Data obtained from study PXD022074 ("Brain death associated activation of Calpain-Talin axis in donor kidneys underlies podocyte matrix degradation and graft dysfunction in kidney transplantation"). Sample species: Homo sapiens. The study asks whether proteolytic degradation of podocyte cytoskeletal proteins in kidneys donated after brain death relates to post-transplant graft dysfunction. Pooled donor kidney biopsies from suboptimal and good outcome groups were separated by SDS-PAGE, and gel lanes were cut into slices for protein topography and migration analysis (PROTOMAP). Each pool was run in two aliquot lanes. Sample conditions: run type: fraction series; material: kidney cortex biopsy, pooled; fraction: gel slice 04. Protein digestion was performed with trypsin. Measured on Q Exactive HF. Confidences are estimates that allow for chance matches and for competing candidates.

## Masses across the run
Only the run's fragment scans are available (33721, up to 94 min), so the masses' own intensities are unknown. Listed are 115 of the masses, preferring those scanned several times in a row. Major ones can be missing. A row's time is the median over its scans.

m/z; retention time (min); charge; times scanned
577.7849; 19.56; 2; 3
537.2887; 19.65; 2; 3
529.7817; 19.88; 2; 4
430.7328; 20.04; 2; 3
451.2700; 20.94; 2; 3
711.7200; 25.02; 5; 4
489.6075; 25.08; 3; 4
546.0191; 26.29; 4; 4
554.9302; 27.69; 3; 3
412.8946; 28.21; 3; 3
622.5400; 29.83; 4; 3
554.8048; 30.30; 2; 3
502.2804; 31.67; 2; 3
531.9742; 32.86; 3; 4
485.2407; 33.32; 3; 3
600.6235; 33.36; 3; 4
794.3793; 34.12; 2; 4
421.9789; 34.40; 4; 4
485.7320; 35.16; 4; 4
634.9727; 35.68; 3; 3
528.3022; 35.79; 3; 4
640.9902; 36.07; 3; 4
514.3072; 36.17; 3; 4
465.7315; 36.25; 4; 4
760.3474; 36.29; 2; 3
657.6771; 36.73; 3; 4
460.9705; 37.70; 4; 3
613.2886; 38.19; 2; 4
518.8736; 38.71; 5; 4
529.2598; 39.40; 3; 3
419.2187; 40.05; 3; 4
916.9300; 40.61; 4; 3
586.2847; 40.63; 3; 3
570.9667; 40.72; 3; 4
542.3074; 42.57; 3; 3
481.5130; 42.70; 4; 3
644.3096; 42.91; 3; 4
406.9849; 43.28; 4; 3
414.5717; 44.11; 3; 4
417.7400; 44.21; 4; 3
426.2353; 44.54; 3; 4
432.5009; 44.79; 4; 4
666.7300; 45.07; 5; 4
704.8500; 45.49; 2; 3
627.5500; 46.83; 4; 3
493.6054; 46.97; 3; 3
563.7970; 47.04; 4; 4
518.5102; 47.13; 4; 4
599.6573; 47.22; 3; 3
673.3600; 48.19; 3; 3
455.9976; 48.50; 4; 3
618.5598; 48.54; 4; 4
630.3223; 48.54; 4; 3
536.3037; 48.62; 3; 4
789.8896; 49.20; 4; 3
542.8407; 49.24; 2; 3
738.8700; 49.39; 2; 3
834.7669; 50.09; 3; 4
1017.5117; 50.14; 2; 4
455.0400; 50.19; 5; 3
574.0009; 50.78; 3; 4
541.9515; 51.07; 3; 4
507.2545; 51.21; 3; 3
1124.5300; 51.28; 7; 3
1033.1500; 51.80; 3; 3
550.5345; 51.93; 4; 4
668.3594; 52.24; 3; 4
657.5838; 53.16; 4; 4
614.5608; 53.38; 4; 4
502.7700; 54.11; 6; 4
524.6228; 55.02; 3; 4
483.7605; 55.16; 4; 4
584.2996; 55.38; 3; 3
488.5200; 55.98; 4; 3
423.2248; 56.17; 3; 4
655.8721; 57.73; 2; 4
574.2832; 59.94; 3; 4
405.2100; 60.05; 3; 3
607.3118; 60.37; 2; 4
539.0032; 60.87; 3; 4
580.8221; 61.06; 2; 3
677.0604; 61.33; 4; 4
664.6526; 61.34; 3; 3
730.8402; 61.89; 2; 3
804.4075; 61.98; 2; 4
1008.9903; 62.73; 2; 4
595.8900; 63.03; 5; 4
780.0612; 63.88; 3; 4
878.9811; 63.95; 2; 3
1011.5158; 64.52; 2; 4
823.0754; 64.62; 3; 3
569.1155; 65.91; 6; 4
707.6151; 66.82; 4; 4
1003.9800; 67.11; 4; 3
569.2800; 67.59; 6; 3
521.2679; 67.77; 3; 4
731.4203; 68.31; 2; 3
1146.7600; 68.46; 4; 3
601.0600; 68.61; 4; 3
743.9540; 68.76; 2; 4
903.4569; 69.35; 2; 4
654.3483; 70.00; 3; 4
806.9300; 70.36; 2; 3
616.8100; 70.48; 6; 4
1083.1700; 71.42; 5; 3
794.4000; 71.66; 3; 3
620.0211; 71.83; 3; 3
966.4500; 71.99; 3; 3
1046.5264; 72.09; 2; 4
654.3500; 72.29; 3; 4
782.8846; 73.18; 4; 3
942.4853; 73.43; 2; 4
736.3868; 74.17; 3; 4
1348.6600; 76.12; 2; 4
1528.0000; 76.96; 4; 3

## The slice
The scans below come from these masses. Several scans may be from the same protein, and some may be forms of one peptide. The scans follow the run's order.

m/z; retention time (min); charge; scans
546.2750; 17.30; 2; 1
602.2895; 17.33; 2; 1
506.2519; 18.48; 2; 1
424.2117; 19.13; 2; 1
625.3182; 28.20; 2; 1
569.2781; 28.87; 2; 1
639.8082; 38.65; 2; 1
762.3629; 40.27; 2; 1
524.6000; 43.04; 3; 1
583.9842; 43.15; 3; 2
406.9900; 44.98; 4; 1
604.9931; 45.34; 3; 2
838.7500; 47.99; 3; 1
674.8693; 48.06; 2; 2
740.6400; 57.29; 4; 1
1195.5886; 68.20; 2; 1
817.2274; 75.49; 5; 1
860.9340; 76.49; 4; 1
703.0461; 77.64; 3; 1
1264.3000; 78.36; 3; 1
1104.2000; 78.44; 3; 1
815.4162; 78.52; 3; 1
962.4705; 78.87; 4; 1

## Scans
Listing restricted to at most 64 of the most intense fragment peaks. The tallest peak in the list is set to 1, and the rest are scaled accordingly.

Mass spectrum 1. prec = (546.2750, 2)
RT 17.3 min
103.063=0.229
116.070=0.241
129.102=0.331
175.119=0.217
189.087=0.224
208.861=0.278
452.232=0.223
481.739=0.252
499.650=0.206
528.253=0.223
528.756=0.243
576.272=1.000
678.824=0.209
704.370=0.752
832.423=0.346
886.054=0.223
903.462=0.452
Peak assignments: [(576.272, "y5"), (704.370, "y6"), (903.462, "y8"), (832.423, "y7"), (189.087, "b2"), (452.232, "y8++"), (175.119, "y1")]
Candidate peptides:
1) STAQKNESAR (99%)
Source protein: Myosin-11 (MYH11, P35749)

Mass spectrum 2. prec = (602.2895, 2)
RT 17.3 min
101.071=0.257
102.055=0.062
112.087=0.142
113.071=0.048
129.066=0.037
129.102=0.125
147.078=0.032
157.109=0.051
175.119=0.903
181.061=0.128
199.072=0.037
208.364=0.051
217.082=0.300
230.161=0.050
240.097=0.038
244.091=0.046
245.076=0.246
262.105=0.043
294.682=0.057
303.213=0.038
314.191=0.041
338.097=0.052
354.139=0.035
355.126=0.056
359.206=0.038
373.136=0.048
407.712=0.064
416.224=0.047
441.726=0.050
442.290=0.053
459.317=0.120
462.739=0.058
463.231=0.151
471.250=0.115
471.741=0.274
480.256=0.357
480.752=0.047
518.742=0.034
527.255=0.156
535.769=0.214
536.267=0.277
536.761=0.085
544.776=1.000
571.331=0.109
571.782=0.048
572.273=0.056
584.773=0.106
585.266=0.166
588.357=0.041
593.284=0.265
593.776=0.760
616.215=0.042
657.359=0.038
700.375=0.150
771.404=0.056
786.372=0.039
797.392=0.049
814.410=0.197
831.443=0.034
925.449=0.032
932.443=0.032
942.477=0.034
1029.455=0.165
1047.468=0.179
Peak assignments: [(544.776, "y8++"), (175.119, "y1"), (593.776, "parent-NH3++"), (480.256, "y7++"), (217.082, "a2"), (536.267, "y8-NH3++"), (471.741, "y7-NH3++"), (593.284, "parent-H2O++"), (101.071, "Imm-Q"), (245.076, "b2"), (535.769, "y8-H2O++"), (814.410, "y6-NH3"), (1029.455, "b8"), (700.375, "y5-NH3"), (112.087, "Imm-R-NH3"), (459.317, "y3"), (471.250, "y7-H2O++"), (571.331, "y4-NH3"), (407.712, "y6-NH3++"), (102.055, "Imm-E"), (294.682, "y4++"), (355.126, "b3-H2O"), (442.290, "y3-NH3"), (157.109, "y1-H2O"), (373.136, "b3"), (416.224, "y6++"), (244.091, "internal NE"), (616.215, "b5"), (588.357, "y4"), (314.191, "y2-NH3"), (359.206, "y5++"), (942.477, "y7-NH3"), (831.443, "y6")]
Candidate peptides:
1) DEQNEEKRR (99%)
Source protein: Myosin-11 (MYH11, P35749)

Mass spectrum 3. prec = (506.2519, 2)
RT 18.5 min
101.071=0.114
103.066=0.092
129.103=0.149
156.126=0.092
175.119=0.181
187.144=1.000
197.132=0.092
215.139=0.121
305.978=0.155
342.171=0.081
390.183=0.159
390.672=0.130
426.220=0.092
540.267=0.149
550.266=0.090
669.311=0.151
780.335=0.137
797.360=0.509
Peak assignments: [(187.144, "a2"), (797.360, "y6"), (175.119, "y1"), (390.183, "y6-H2O++"), (669.311, "y5"), (540.267, "y4"), (780.335, "y6-NH3"), (390.672, "y6-NH3++"), (215.139, "b2"), (101.071, "Imm-Q"), (197.132, "b2-H2O"), (426.220, "y3")]
Candidate peptides:
1) TLQENNHR (99%)
Source protein: Thyroid receptor-interacting protein 11 (TRIP11, Q15643)

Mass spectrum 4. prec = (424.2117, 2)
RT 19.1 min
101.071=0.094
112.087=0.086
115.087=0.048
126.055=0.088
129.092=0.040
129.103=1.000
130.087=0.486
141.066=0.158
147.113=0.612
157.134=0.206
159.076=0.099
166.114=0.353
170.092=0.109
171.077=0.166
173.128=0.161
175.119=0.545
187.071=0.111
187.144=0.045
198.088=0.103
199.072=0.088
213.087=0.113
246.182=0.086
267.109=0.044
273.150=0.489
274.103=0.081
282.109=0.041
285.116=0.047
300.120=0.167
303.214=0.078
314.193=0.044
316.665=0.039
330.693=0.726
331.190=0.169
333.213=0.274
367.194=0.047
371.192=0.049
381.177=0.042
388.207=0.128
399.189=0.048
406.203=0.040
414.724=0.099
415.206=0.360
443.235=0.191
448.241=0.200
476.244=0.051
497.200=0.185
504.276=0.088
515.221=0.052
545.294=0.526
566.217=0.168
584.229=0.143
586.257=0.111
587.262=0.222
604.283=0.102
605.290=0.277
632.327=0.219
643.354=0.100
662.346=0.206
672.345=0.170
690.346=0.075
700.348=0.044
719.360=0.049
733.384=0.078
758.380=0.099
Peak assignments: [(129.103, "y1-H2O"), (147.113, "y1"), (545.294, "y5"), (273.150, "y5++"), (130.087, "y1-NH3"), (415.206, "parent-H2O++"), (333.213, "y3"), (632.327, "y6"), (448.241, "y4"), (497.200, "b5-H2O"), (300.120, "internal SPD"), (584.229, "b6-H2O"), (198.088, "b2-H2O"), (101.071, "a1"), (199.072, "b2-NH3"), (246.182, "y2"), (719.360, "y7"), (399.189, "internal PDSV"), (285.116, "b3-H2O"), (282.109, "internal SPD-H2O"), (316.665, "y6++")]
Candidate peptides:
1) QSSPDSVK (99%)
Source protein: Collagen alpha-3(VI) chain (COL6A3, P12111)

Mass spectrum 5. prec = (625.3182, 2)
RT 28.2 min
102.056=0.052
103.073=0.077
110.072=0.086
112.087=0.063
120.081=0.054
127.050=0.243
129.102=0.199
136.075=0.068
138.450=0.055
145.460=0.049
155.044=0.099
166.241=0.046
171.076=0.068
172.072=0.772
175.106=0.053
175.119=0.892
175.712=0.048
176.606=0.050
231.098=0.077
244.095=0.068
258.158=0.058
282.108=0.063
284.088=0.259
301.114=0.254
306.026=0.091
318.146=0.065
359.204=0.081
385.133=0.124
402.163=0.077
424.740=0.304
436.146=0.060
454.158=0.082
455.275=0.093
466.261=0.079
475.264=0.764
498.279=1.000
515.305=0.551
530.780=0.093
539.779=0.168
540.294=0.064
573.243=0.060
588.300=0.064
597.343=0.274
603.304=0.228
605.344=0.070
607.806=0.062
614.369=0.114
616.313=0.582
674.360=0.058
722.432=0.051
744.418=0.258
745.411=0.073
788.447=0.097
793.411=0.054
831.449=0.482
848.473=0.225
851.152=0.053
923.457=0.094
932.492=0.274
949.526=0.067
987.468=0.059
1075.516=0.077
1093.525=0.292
Peak assignments: [(498.279, "y4-NH3"), (175.119, "y1"), (172.072, "b2"), (475.264, "y8++"), (616.313, "parent-H2O++"), (515.305, "y4"), (831.449, "y7-NH3"), (424.740, "y7++"), (597.343, "y5-NH3"), (932.492, "y8-NH3"), (284.088, "b3-NH3"), (744.418, "y6-NH3"), (301.114, "b3"), (848.473, "y7"), (385.133, "b4-NH3"), (614.369, "y5"), (155.044, "b2-NH3"), (530.780, "y9-H2O++"), (466.261, "y8-H2O++"), (402.163, "b4"), (1075.516, "b10"), (231.098, "internal ET"), (244.095, "internal NE"), (949.526, "y8"), (588.300, "y10-NH3++"), (112.087, "Imm-R-NH3"), (120.081, "Imm-F"), (102.056, "Imm-E")]
Candidate peptides:
1) GNETSFVPSRR (99%)
Source protein: Myosin-11 (MYH11, P35749)

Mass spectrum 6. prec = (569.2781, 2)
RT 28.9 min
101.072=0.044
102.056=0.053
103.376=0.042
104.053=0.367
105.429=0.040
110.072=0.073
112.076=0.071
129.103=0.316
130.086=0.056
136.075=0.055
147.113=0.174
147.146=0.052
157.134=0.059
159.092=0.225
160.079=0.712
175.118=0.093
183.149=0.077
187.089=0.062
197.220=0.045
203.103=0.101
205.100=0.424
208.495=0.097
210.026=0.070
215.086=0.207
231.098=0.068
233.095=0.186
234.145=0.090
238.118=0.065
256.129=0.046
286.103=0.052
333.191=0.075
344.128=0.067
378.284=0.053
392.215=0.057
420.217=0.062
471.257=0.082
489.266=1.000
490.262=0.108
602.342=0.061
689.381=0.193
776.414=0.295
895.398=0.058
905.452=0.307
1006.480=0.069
Peak assignments: [(489.266, "y5"), (205.100, "a2"), (104.053, "Imm-M"), (129.103, "y1-H2O"), (905.452, "y9"), (776.414, "y8"), (215.086, "b2-H2O"), (689.381, "y7"), (233.095, "b2"), (147.113, "y1"), (203.103, "internal TE-CO"), (234.145, "y2"), (471.257, "y5-H2O"), (231.098, "internal TE"), (344.128, "b3-H2O"), (238.118, "internal PSA-H2O"), (602.342, "y6"), (392.215, "y4"), (130.086, "y1-NH3"), (102.056, "Imm-E"), (256.129, "internal PSA")]
Candidate peptides:
1) MTESSLPSASK (99%)
Source protein: Myosin-11 (MYH11, P35749)

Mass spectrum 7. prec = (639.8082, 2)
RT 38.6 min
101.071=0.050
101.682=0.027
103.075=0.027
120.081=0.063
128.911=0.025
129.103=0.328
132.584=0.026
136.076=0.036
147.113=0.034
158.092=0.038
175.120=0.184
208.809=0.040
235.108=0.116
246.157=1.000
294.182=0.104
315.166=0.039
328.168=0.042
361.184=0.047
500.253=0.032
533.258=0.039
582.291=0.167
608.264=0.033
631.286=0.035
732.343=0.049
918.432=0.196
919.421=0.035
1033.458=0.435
Peak assignments: [(246.157, "y2"), (1033.458, "b8"), (918.432, "b7"), (175.120, "y1"), (582.291, "y9++"), (235.108, "a2"), (120.081, "Imm-F"), (101.071, "Imm-Q"), (732.343, "y6"), (361.184, "y3"), (158.092, "y1-NH3"), (631.286, "parent-NH3++"), (500.253, "y8-NH3++")]
Candidate peptides:
1) DFQRELEDAR (99%)
Source protein: Myosin-11 (MYH11, P35749)

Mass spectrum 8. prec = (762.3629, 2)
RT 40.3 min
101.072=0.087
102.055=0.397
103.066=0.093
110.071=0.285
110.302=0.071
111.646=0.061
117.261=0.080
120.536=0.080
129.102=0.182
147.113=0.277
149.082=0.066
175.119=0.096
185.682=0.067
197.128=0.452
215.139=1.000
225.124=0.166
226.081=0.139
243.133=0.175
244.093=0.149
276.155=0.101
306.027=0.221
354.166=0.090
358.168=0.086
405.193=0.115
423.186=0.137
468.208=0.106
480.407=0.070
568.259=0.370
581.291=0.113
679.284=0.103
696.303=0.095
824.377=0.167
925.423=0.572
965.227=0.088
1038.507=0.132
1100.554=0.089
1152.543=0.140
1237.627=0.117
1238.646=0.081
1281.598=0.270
Peak assignments: [(215.139, "a2"), (925.423, "y7"), (102.055, "a1"), (568.259, "y4"), (147.113, "y1"), (1281.598, "y10"), (129.102, "y1-H2O"), (243.133, "b2"), (824.377, "y6"), (225.124, "b2-H2O"), (244.093, "internal EN"), (1152.543, "y9"), (226.081, "internal EN-H2O"), (1038.507, "y8"), (405.193, "y3"), (581.291, "b5-H2O"), (468.208, "b4-H2O"), (276.155, "y2"), (354.166, "b3-H2O"), (101.072, "Imm-Q"), (358.168, "internal TQQ")]
Candidate peptides:
1) EIENLTQQYEEK (99%)
Source protein: Myosin-11 (MYH11, P35749)

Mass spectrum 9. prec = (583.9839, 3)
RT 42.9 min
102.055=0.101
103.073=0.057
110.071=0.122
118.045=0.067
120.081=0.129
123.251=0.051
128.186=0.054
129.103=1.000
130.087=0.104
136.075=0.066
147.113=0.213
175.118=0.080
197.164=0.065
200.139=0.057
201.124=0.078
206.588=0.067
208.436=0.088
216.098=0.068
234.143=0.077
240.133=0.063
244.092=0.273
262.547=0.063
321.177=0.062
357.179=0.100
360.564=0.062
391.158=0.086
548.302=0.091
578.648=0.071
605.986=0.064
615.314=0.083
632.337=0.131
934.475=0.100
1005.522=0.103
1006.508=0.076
Peak assignments: [(129.103, "y1-H2O"), (147.113, "y1"), (632.337, "b5"), (120.081, "Imm-F"), (130.087, "y1-NH3"), (1005.522, "y9"), (102.055, "Imm-E"), (357.179, "internal DQL"), (934.475, "y8"), (548.302, "y5"), (391.158, "internal FDQ"), (615.314, "b5-NH3"), (234.143, "y2"), (321.177, "y3")]
Candidate peptides:
1) KFDQLLAEEKNISSK (99%)
Source protein: Myosin-11 (MYH11, P35749)

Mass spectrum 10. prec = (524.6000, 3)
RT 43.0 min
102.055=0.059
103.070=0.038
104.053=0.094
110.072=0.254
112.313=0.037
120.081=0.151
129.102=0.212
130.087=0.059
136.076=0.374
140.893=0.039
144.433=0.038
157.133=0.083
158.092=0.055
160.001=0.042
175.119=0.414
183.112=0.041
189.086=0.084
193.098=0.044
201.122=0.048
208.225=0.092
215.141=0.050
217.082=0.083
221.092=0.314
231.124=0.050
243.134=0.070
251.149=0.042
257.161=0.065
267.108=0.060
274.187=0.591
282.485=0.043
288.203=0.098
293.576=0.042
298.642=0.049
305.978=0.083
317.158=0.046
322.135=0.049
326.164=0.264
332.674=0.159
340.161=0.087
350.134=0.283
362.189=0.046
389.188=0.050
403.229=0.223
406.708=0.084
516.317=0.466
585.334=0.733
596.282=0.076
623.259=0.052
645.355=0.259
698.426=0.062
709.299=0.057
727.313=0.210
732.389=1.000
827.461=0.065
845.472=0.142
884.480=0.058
Peak assignments: [(732.389, "y6"), (274.187, "y2"), (516.317, "y4"), (175.119, "y1"), (645.355, "y5"), (110.072, "Imm-H"), (403.229, "y3"), (727.313, "b6"), (845.472, "y7"), (104.053, "Imm-M"), (189.086, "internal ES-CO"), (217.082, "internal ES"), (596.282, "b5"), (243.134, "internal EL"), (827.461, "y7-H2O"), (257.161, "y2-NH3"), (267.108, "internal HE"), (102.055, "Imm-E"), (158.092, "y1-NH3"), (215.141, "internal EL-CO"), (298.642, "b5++"), (201.122, "internal IS"), (362.189, "b3-H2O"), (183.112, "internal IS-H2O")]
Candidate peptides:
1) NKHESMISELEVR (98%)
Source protein: Myosin-11 (MYH11, P35749)

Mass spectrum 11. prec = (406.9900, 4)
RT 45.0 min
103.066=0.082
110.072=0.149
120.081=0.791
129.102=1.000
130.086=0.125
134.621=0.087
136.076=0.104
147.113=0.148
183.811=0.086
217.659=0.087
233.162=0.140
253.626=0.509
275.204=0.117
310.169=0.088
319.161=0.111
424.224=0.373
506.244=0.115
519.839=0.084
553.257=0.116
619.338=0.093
Peak assignments: [(129.102, "y1-H2O"), (253.626, "b4++"), (424.224, "b7++"), (110.072, "Imm-H"), (147.113, "y1"), (130.086, "y1-NH3"), (506.244, "b4"), (136.076, "Imm-Y"), (310.169, "b5++")]
Candidate peptides:
1) HRPDLIDYAKLRK (90%)
Source protein: Alpha-actinin-3 (ACTN3, Q08043)

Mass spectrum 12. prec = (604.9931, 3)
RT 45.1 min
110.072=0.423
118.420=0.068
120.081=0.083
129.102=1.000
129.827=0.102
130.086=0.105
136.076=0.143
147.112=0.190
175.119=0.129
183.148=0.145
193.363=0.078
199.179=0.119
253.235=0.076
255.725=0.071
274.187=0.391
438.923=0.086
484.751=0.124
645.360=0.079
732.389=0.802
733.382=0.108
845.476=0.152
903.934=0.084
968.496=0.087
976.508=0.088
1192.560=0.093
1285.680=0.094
Relative to scan 10, the neutral mass is about 241.18 Da heavier. The peaks in common include that scan's y1, y2, y5, y6 and y7. Shifted by that mass: that scan's b6 to 968.496 (b8 here).
Peak assignments: [(732.389, "y6"), (110.072, "Imm-H"), (274.187, "y2"), (845.476, "y7"), (175.119, "y1"), (484.751, "b8++"), (976.508, "y8"), (968.496, "b8"), (645.360, "y5")]
Candidate peptides:
1) LKNKHESMISELEVR (90%)
Source protein: Myosin-11 (MYH11, P35749)

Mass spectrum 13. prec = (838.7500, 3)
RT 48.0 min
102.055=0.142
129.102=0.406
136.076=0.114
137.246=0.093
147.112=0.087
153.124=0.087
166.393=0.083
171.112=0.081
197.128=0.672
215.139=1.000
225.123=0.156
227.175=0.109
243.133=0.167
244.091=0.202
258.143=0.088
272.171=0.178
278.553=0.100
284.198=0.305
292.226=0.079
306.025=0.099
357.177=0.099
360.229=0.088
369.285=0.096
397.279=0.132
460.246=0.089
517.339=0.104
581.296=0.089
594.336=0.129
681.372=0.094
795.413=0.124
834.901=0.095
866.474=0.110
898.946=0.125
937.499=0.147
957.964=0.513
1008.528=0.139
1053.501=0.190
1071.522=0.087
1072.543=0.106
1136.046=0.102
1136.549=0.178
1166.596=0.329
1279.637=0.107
Peak assignments: [(215.139, "a2"), (957.964, "y16++"), (129.102, "y1-H2O"), (244.091, "internal EN"), (1136.549, "y19++ isotope"), (243.133, "b2"), (225.123, "b2-H2O"), (937.499, "y8"), (102.055, "a1"), (1008.528, "y9"), (898.946, "y15-NH3++"), (795.413, "y6"), (136.076, "Imm-Y"), (866.474, "y7"), (517.339, "y4"), (1136.046, "y19++"), (357.177, "internal IEN"), (834.901, "y14-NH3++"), (581.296, "b5-H2O"), (460.246, "y8-H2O++"), (258.143, "y2-H2O"), (1071.522, "y18++"), (147.112, "y1")]
Candidate peptides:
1) EIENLTQQYEEKAAAYDKLEK at M+1 (85%)
2) EIEN(deam)LTQQYEEKAAAYDKLEK (5%)
Source protein: Myosin-11 (MYH11, P35749)

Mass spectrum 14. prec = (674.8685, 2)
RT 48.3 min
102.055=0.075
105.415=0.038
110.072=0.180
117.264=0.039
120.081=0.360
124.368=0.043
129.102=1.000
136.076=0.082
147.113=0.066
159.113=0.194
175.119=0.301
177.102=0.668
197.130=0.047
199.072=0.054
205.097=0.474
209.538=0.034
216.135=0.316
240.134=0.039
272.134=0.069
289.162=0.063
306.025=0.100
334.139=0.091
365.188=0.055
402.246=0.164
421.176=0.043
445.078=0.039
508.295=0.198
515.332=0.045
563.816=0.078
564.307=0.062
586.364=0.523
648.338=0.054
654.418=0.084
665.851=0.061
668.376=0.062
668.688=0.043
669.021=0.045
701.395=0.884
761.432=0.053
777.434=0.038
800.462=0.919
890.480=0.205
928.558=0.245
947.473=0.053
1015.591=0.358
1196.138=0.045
Peak assignments: [(800.462, "y7"), (701.395, "y6"), (177.102, "a2"), (586.364, "y5"), (205.097, "b2"), (120.081, "Imm-F"), (1015.591, "y9"), (216.135, "internal SK"), (175.119, "y1"), (928.558, "y8"), (508.295, "y9++"), (402.246, "y3"), (334.139, "b3"), (563.816, "y10-H2O++"), (102.055, "Imm-E"), (272.134, "y2-NH3"), (289.162, "y2"), (564.307, "y10-NH3++"), (648.338, "b6"), (515.332, "y4"), (421.176, "b4")]
Candidate peptides:
1) GFESKVDAILNR (90%)
Source protein: Collagen alpha-3(VI) chain (COL6A3, P12111)

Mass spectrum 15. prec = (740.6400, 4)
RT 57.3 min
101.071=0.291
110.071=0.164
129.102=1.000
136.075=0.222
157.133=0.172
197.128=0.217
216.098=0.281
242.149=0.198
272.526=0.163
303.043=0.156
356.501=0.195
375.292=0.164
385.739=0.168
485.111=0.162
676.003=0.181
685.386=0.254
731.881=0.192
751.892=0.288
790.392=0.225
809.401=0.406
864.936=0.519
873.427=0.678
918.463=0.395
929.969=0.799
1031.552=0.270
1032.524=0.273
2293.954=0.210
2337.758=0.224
Peak assignments: [(129.102, "y1-H2O"), (929.969, "y15++"), (873.427, "y14++"), (864.936, "y14-NH3++"), (809.401, "y13++"), (918.463, "y7"), (101.071, "Imm-Q"), (751.892, "y12++"), (216.098, "internal SQ"), (1031.552, "y8"), (685.386, "b7"), (790.392, "y6"), (242.149, "internal QL"), (157.133, "a2")]
Candidate peptides:
1) LAKDVASLSSQLQDTQELLQEETRQK at M+1 (85%)
Source protein: Myosin-11 (MYH11, P35749)

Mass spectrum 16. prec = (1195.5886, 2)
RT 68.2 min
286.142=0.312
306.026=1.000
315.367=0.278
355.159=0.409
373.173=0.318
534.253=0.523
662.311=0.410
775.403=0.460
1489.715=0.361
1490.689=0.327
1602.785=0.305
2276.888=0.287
Peak assignments: [(534.253, "y4"), (775.403, "y6"), (662.311, "y5"), (355.159, "b4-H2O"), (1489.715, "y12"), (373.173, "b4"), (286.142, "b3")]
Candidate peptides:
1) DVASLSSQLQDTQELLQEETR (90%)
Source protein: Myosin-11 (MYH11, P35749)

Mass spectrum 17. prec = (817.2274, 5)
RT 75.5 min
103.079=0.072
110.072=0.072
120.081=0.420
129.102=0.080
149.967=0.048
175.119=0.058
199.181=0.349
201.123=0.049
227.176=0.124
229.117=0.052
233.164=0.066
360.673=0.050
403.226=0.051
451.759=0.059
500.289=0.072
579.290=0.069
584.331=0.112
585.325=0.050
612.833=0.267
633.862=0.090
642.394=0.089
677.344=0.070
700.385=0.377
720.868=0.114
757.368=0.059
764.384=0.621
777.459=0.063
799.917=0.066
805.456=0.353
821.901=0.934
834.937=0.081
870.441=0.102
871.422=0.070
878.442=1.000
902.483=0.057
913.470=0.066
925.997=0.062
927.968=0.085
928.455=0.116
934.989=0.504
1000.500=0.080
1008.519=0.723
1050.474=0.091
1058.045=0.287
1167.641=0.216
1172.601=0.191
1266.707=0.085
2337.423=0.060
Peak assignments: [(878.442, "y16++"), (821.901, "y15++"), (1008.519, "y18++"), (764.384, "y14++"), (934.989, "y17++"), (120.081, "Imm-F"), (700.385, "y6"), (805.456, "b7"), (199.181, "a2"), (1058.045, "y19++"), (612.833, "y11++"), (1167.641, "b11"), (227.176, "b2"), (720.868, "y13++"), (584.331, "b11++"), (870.441, "b17++"), (633.862, "b12++"), (642.394, "b6"), (1266.707, "b12"), (927.968, "b18++"), (834.937, "b16++"), (500.289, "b9++"), (110.072, "Imm-H"), (677.344, "y12++"), (777.459, "a7"), (925.997, "y17-H2O++"), (451.759, "b8++"), (175.119, "y1"), (229.117, "internal VE"), (403.226, "b7++"), (201.123, "internal VE-CO")]
Candidate peptides:
1) LLASTRYPPPAVESDAADIVFLIDSSEGVRPDGFAHIR (98%)
Source protein: Collagen alpha-3(VI) chain (COL6A3, P12111)

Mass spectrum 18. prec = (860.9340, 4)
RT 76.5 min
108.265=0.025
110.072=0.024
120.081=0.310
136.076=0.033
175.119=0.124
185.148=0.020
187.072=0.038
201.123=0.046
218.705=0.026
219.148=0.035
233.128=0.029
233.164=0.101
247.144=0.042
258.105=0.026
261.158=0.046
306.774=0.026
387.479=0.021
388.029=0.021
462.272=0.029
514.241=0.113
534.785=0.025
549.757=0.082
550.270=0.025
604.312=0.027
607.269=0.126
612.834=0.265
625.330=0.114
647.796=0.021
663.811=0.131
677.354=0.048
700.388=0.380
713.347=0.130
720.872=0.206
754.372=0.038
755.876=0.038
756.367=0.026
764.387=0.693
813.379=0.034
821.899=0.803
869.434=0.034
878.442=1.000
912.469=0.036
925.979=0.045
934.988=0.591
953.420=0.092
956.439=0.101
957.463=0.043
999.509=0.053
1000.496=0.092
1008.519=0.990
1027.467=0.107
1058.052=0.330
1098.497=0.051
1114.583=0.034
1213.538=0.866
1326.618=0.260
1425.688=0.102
Against scan 17, this peptide measures about 641.39 Da lighter. The peaks in common include scan 17's y12++, y13++, y14++, y15++, y16++, y17++, y18++ and y19++.
Peak assignments: [(878.442, "y16++"), (1008.519, "y18++"), (1213.538, "b12"), (821.899, "y15++"), (764.387, "y14++"), (934.988, "y17++"), (700.388, "y6"), (1058.052, "y19++"), (120.081, "Imm-F"), (612.834, "y11++"), (1326.618, "b13"), (720.872, "y13++"), (175.119, "y1"), (625.330, "b6"), (1027.467, "b10"), (1425.688, "b14"), (233.164, "internal FL-CO"), (956.439, "b9"), (999.509, "y18-H2O++"), (1098.497, "b11"), (677.354, "y12++"), (261.158, "internal FL"), (925.979, "y17-H2O++"), (247.144, "internal VF"), (755.876, "y14-NH3++"), (187.072, "internal DA"), (754.372, "b7"), (912.469, "y8"), (219.148, "internal VF-CO"), (813.379, "y15-NH3++"), (1114.583, "y20++"), (869.434, "y16-H2O++"), (136.076, "Imm-Y"), (462.272, "internal PPPAV"), (233.128, "a2"), (604.312, "y11-NH3++"), (534.785, "y9++"), (110.072, "Imm-H")]
Candidate peptides:
1) YPPPAVESDAADIVFLIDSSEGVRPDGFAHIR (70%)
2) PYPPAVESDAADIVFLIDSSEGVRPDGFAHIR (25%)
Source protein: Collagen alpha-3(VI) chain (COL6A3, P12111), if the peptide is right

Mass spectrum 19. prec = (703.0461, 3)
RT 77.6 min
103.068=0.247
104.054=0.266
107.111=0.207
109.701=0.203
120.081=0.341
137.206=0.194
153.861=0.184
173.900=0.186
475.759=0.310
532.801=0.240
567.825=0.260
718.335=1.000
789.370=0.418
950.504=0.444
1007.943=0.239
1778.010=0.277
Peak assignments: [(718.335, "y7"), (950.504, "b8"), (789.370, "y8"), (475.759, "b8++"), (104.054, "Imm-M"), (567.825, "b10++")]
Candidate peptides:
1) QVHLLLDMLAAIAGPENSSK (60%)
Source protein: Autophagy-related protein 2 homolog B (ATG2B, Q96BY7), if the peptide is right

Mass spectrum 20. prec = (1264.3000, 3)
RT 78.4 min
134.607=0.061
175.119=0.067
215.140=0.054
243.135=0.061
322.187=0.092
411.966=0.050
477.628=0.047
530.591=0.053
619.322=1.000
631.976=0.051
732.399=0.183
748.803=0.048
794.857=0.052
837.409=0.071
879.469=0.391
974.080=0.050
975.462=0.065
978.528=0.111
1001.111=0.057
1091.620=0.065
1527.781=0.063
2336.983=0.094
Peak assignments: [(619.322, "y5"), (879.469, "y7"), (732.399, "y6"), (978.528, "y8"), (322.187, "y2"), (837.409, "b8"), (175.119, "y1"), (1091.620, "y9"), (975.462, "b19++"), (1527.781, "y13"), (243.135, "internal EL"), (215.140, "internal EL-CO")]
Candidate peptides:
1) SSIM(ox)AFAIGNKGADQAELEEIAFDSSLVFIPAEFR at M+1 (85%)
Source protein: Collagen alpha-3(VI) chain (COL6A3, P12111)

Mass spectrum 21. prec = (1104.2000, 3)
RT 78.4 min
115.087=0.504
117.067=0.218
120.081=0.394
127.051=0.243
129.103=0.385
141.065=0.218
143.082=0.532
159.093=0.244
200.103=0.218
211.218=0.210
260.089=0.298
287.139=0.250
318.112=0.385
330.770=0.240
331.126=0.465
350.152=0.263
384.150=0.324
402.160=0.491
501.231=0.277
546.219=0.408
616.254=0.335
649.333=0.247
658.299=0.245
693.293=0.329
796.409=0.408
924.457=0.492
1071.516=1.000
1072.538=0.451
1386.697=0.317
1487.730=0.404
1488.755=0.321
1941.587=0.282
Peak assignments: [(1071.516, "y8"), (143.082, "b2"), (115.087, "a2"), (924.457, "y7"), (402.160, "b5"), (331.126, "internal AGSD"), (796.409, "y6"), (1487.730, "y12"), (120.081, "Imm-F"), (129.103, "y1-H2O"), (318.112, "internal DMA"), (616.254, "b7"), (384.150, "b5-H2O"), (1386.697, "y11"), (260.089, "internal GSD"), (501.231, "b6"), (350.152, "internal MAF"), (287.139, "b4"), (649.333, "y5"), (200.103, "b3")]
Candidate peptides:
1) AAGSDVDIDMAFILDSAETTTLFQFNEMKK at M+2 (90%)
Source protein: Collagen alpha-3(VI) chain (COL6A3, P12111)

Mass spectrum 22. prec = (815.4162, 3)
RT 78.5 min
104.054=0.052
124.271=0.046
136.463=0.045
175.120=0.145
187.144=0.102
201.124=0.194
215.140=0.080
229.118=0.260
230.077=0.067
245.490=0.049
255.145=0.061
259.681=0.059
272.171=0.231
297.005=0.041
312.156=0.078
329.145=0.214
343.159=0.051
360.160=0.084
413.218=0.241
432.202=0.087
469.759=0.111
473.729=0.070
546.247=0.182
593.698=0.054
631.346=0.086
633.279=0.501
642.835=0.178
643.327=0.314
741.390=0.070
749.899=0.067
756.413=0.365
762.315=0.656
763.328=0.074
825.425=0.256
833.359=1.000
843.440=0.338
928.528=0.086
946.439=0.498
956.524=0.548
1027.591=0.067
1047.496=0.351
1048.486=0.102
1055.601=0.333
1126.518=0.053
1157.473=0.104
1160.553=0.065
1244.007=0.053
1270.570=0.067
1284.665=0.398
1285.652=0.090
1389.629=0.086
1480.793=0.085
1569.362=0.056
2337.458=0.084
Peak assignments: [(833.359, "y7"), (762.315, "y6"), (956.524, "b8"), (633.279, "y5"), (946.439, "y8"), (1284.665, "b11"), (756.413, "b6"), (1047.496, "y9"), (843.440, "b7"), (1055.601, "b9"), (643.327, "b5"), (229.118, "internal DL"), (825.425, "b7-H2O"), (413.218, "b7-H2O++"), (272.171, "y2"), (329.145, "internal VND"), (201.124, "internal LS"), (546.247, "y4"), (642.835, "b11++"), (175.120, "y1"), (469.759, "b8-H2O++"), (187.144, "internal LT-CO"), (432.202, "y3"), (928.528, "a8"), (1389.629, "y12"), (1480.793, "b13-H2O"), (215.140, "internal LT"), (473.729, "y8++"), (741.390, "b13-NH3++"), (749.899, "b13++"), (230.077, "internal ND"), (1160.553, "y10"), (255.145, "y2-NH3"), (104.054, "Imm-M"), (343.159, "internal NDL")]
Candidate peptides:
1) (+26)-M(ox)RDVVLSIVNDLTIAESNC(cam)PR (55%)
Source protein: Collagen alpha-3(VI) chain (COL6A3, P12111), if the peptide is right

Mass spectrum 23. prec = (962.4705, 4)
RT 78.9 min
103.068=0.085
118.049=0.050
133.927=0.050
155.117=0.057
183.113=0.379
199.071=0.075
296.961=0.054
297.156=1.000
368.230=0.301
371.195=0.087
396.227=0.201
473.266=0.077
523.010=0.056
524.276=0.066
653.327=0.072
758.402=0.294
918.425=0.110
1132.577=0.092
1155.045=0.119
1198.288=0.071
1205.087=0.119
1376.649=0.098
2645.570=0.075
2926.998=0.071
Peak assignments: [(297.156, "b3"), (183.113, "b2"), (368.230, "a4"), (758.402, "y8"), (396.227, "b4"), (1155.045, "y21++"), (918.425, "y9"), (1376.649, "y25++"), (1132.577, "y11"), (371.195, "y8-NH3++"), (653.327, "b6"), (524.276, "b5"), (155.117, "a2")]
Candidate peptides:
1) (+26)-VGNVQELSELSEQVLETLHDAMHETLC(cam)PGVTDAAK (40%)
Source protein: Collagen alpha-3(VI) chain (COL6A3, P12111), if the peptide is right

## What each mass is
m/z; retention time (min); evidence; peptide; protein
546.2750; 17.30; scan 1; STAQKNESAR; MYH11
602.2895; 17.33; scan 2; DEQNEEKRR; MYH11
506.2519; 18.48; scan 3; TLQENNHR; TRIP11
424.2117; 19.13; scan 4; QSSPDSVK; COL6A3
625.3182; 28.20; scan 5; GNETSFVPSRR; MYH11
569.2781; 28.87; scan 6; MTESSLPSASK; MYH11
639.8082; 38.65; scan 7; DFQRELEDAR; MYH11
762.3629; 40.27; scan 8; EIENLTQQYEEK; MYH11
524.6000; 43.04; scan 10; NKHESMISELEVR; MYH11
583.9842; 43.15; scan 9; KFDQLLAEEKNISSK; MYH11
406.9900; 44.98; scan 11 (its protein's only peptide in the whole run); HRPDLIDYAKLRK; ACTN3 (rests on one peptide)
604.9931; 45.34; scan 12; LKNKHESMISELEVR; MYH11
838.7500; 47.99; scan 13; EIENLTQQYEEKAAAYDKLEK at M+1; MYH11
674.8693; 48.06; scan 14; GFESKVDAILNR; COL6A3
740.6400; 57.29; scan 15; LAKDVASLSSQLQDTQELLQEETRQK at M+1; MYH11
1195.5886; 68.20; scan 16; DVASLSSQLQDTQELLQEETR; MYH11
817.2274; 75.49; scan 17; LLASTRYPPPAVESDAADIVFLIDSSEGVRPDGFAHIR; COL6A3
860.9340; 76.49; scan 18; YPPPAVESDAADIVFLIDSSEGVRPDGFAHIR (uncertain); COL6A3, if the peptide is right
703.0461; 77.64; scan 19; QVHLLLDMLAAIAGPENSSK (uncertain); ATG2B, if the peptide is right
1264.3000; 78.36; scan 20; SSIM(ox)AFAIGNKGADQAELEEIAFDSSLVFIPAEFR at M+1; COL6A3
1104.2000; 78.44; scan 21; AAGSDVDIDMAFILDSAETTTLFQFNEMKK at M+2; COL6A3
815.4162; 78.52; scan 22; (+26)-M(ox)RDVVLSIVNDLTIAESNC(cam)PR (uncertain); COL6A3, if the peptide is right
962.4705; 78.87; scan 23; (+26)-VGNVQELSELSEQVLETLHDAMHETLC(cam)PGVTDAAK (only a guess); COL6A3, if the peptide is right

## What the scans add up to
- Scans 1, 2, 5, 6, 7, 8, 9, 10, 12, 13, 15 and 16: 12 peptides of Myosin-11 (MYH11, P35749). These scans cover residues 634-644, 1028-1042, 1306-1331, 1400-1420, 1452-1466, 1584-1592, 1656-1665, 1778-1787 and 1931-1941 of its 1972 residues.
- Scans 4, 14, 17, 20 and 21: 5 peptides of Collagen alpha-3(VI) chain (COL6A3, P12111). These scans cover residues 575-609, 1419-1456, 1857-1868, 1939-1946 and 2611-2640 of its 3177 residues. Scans 18, 22 and 23 may belong here too.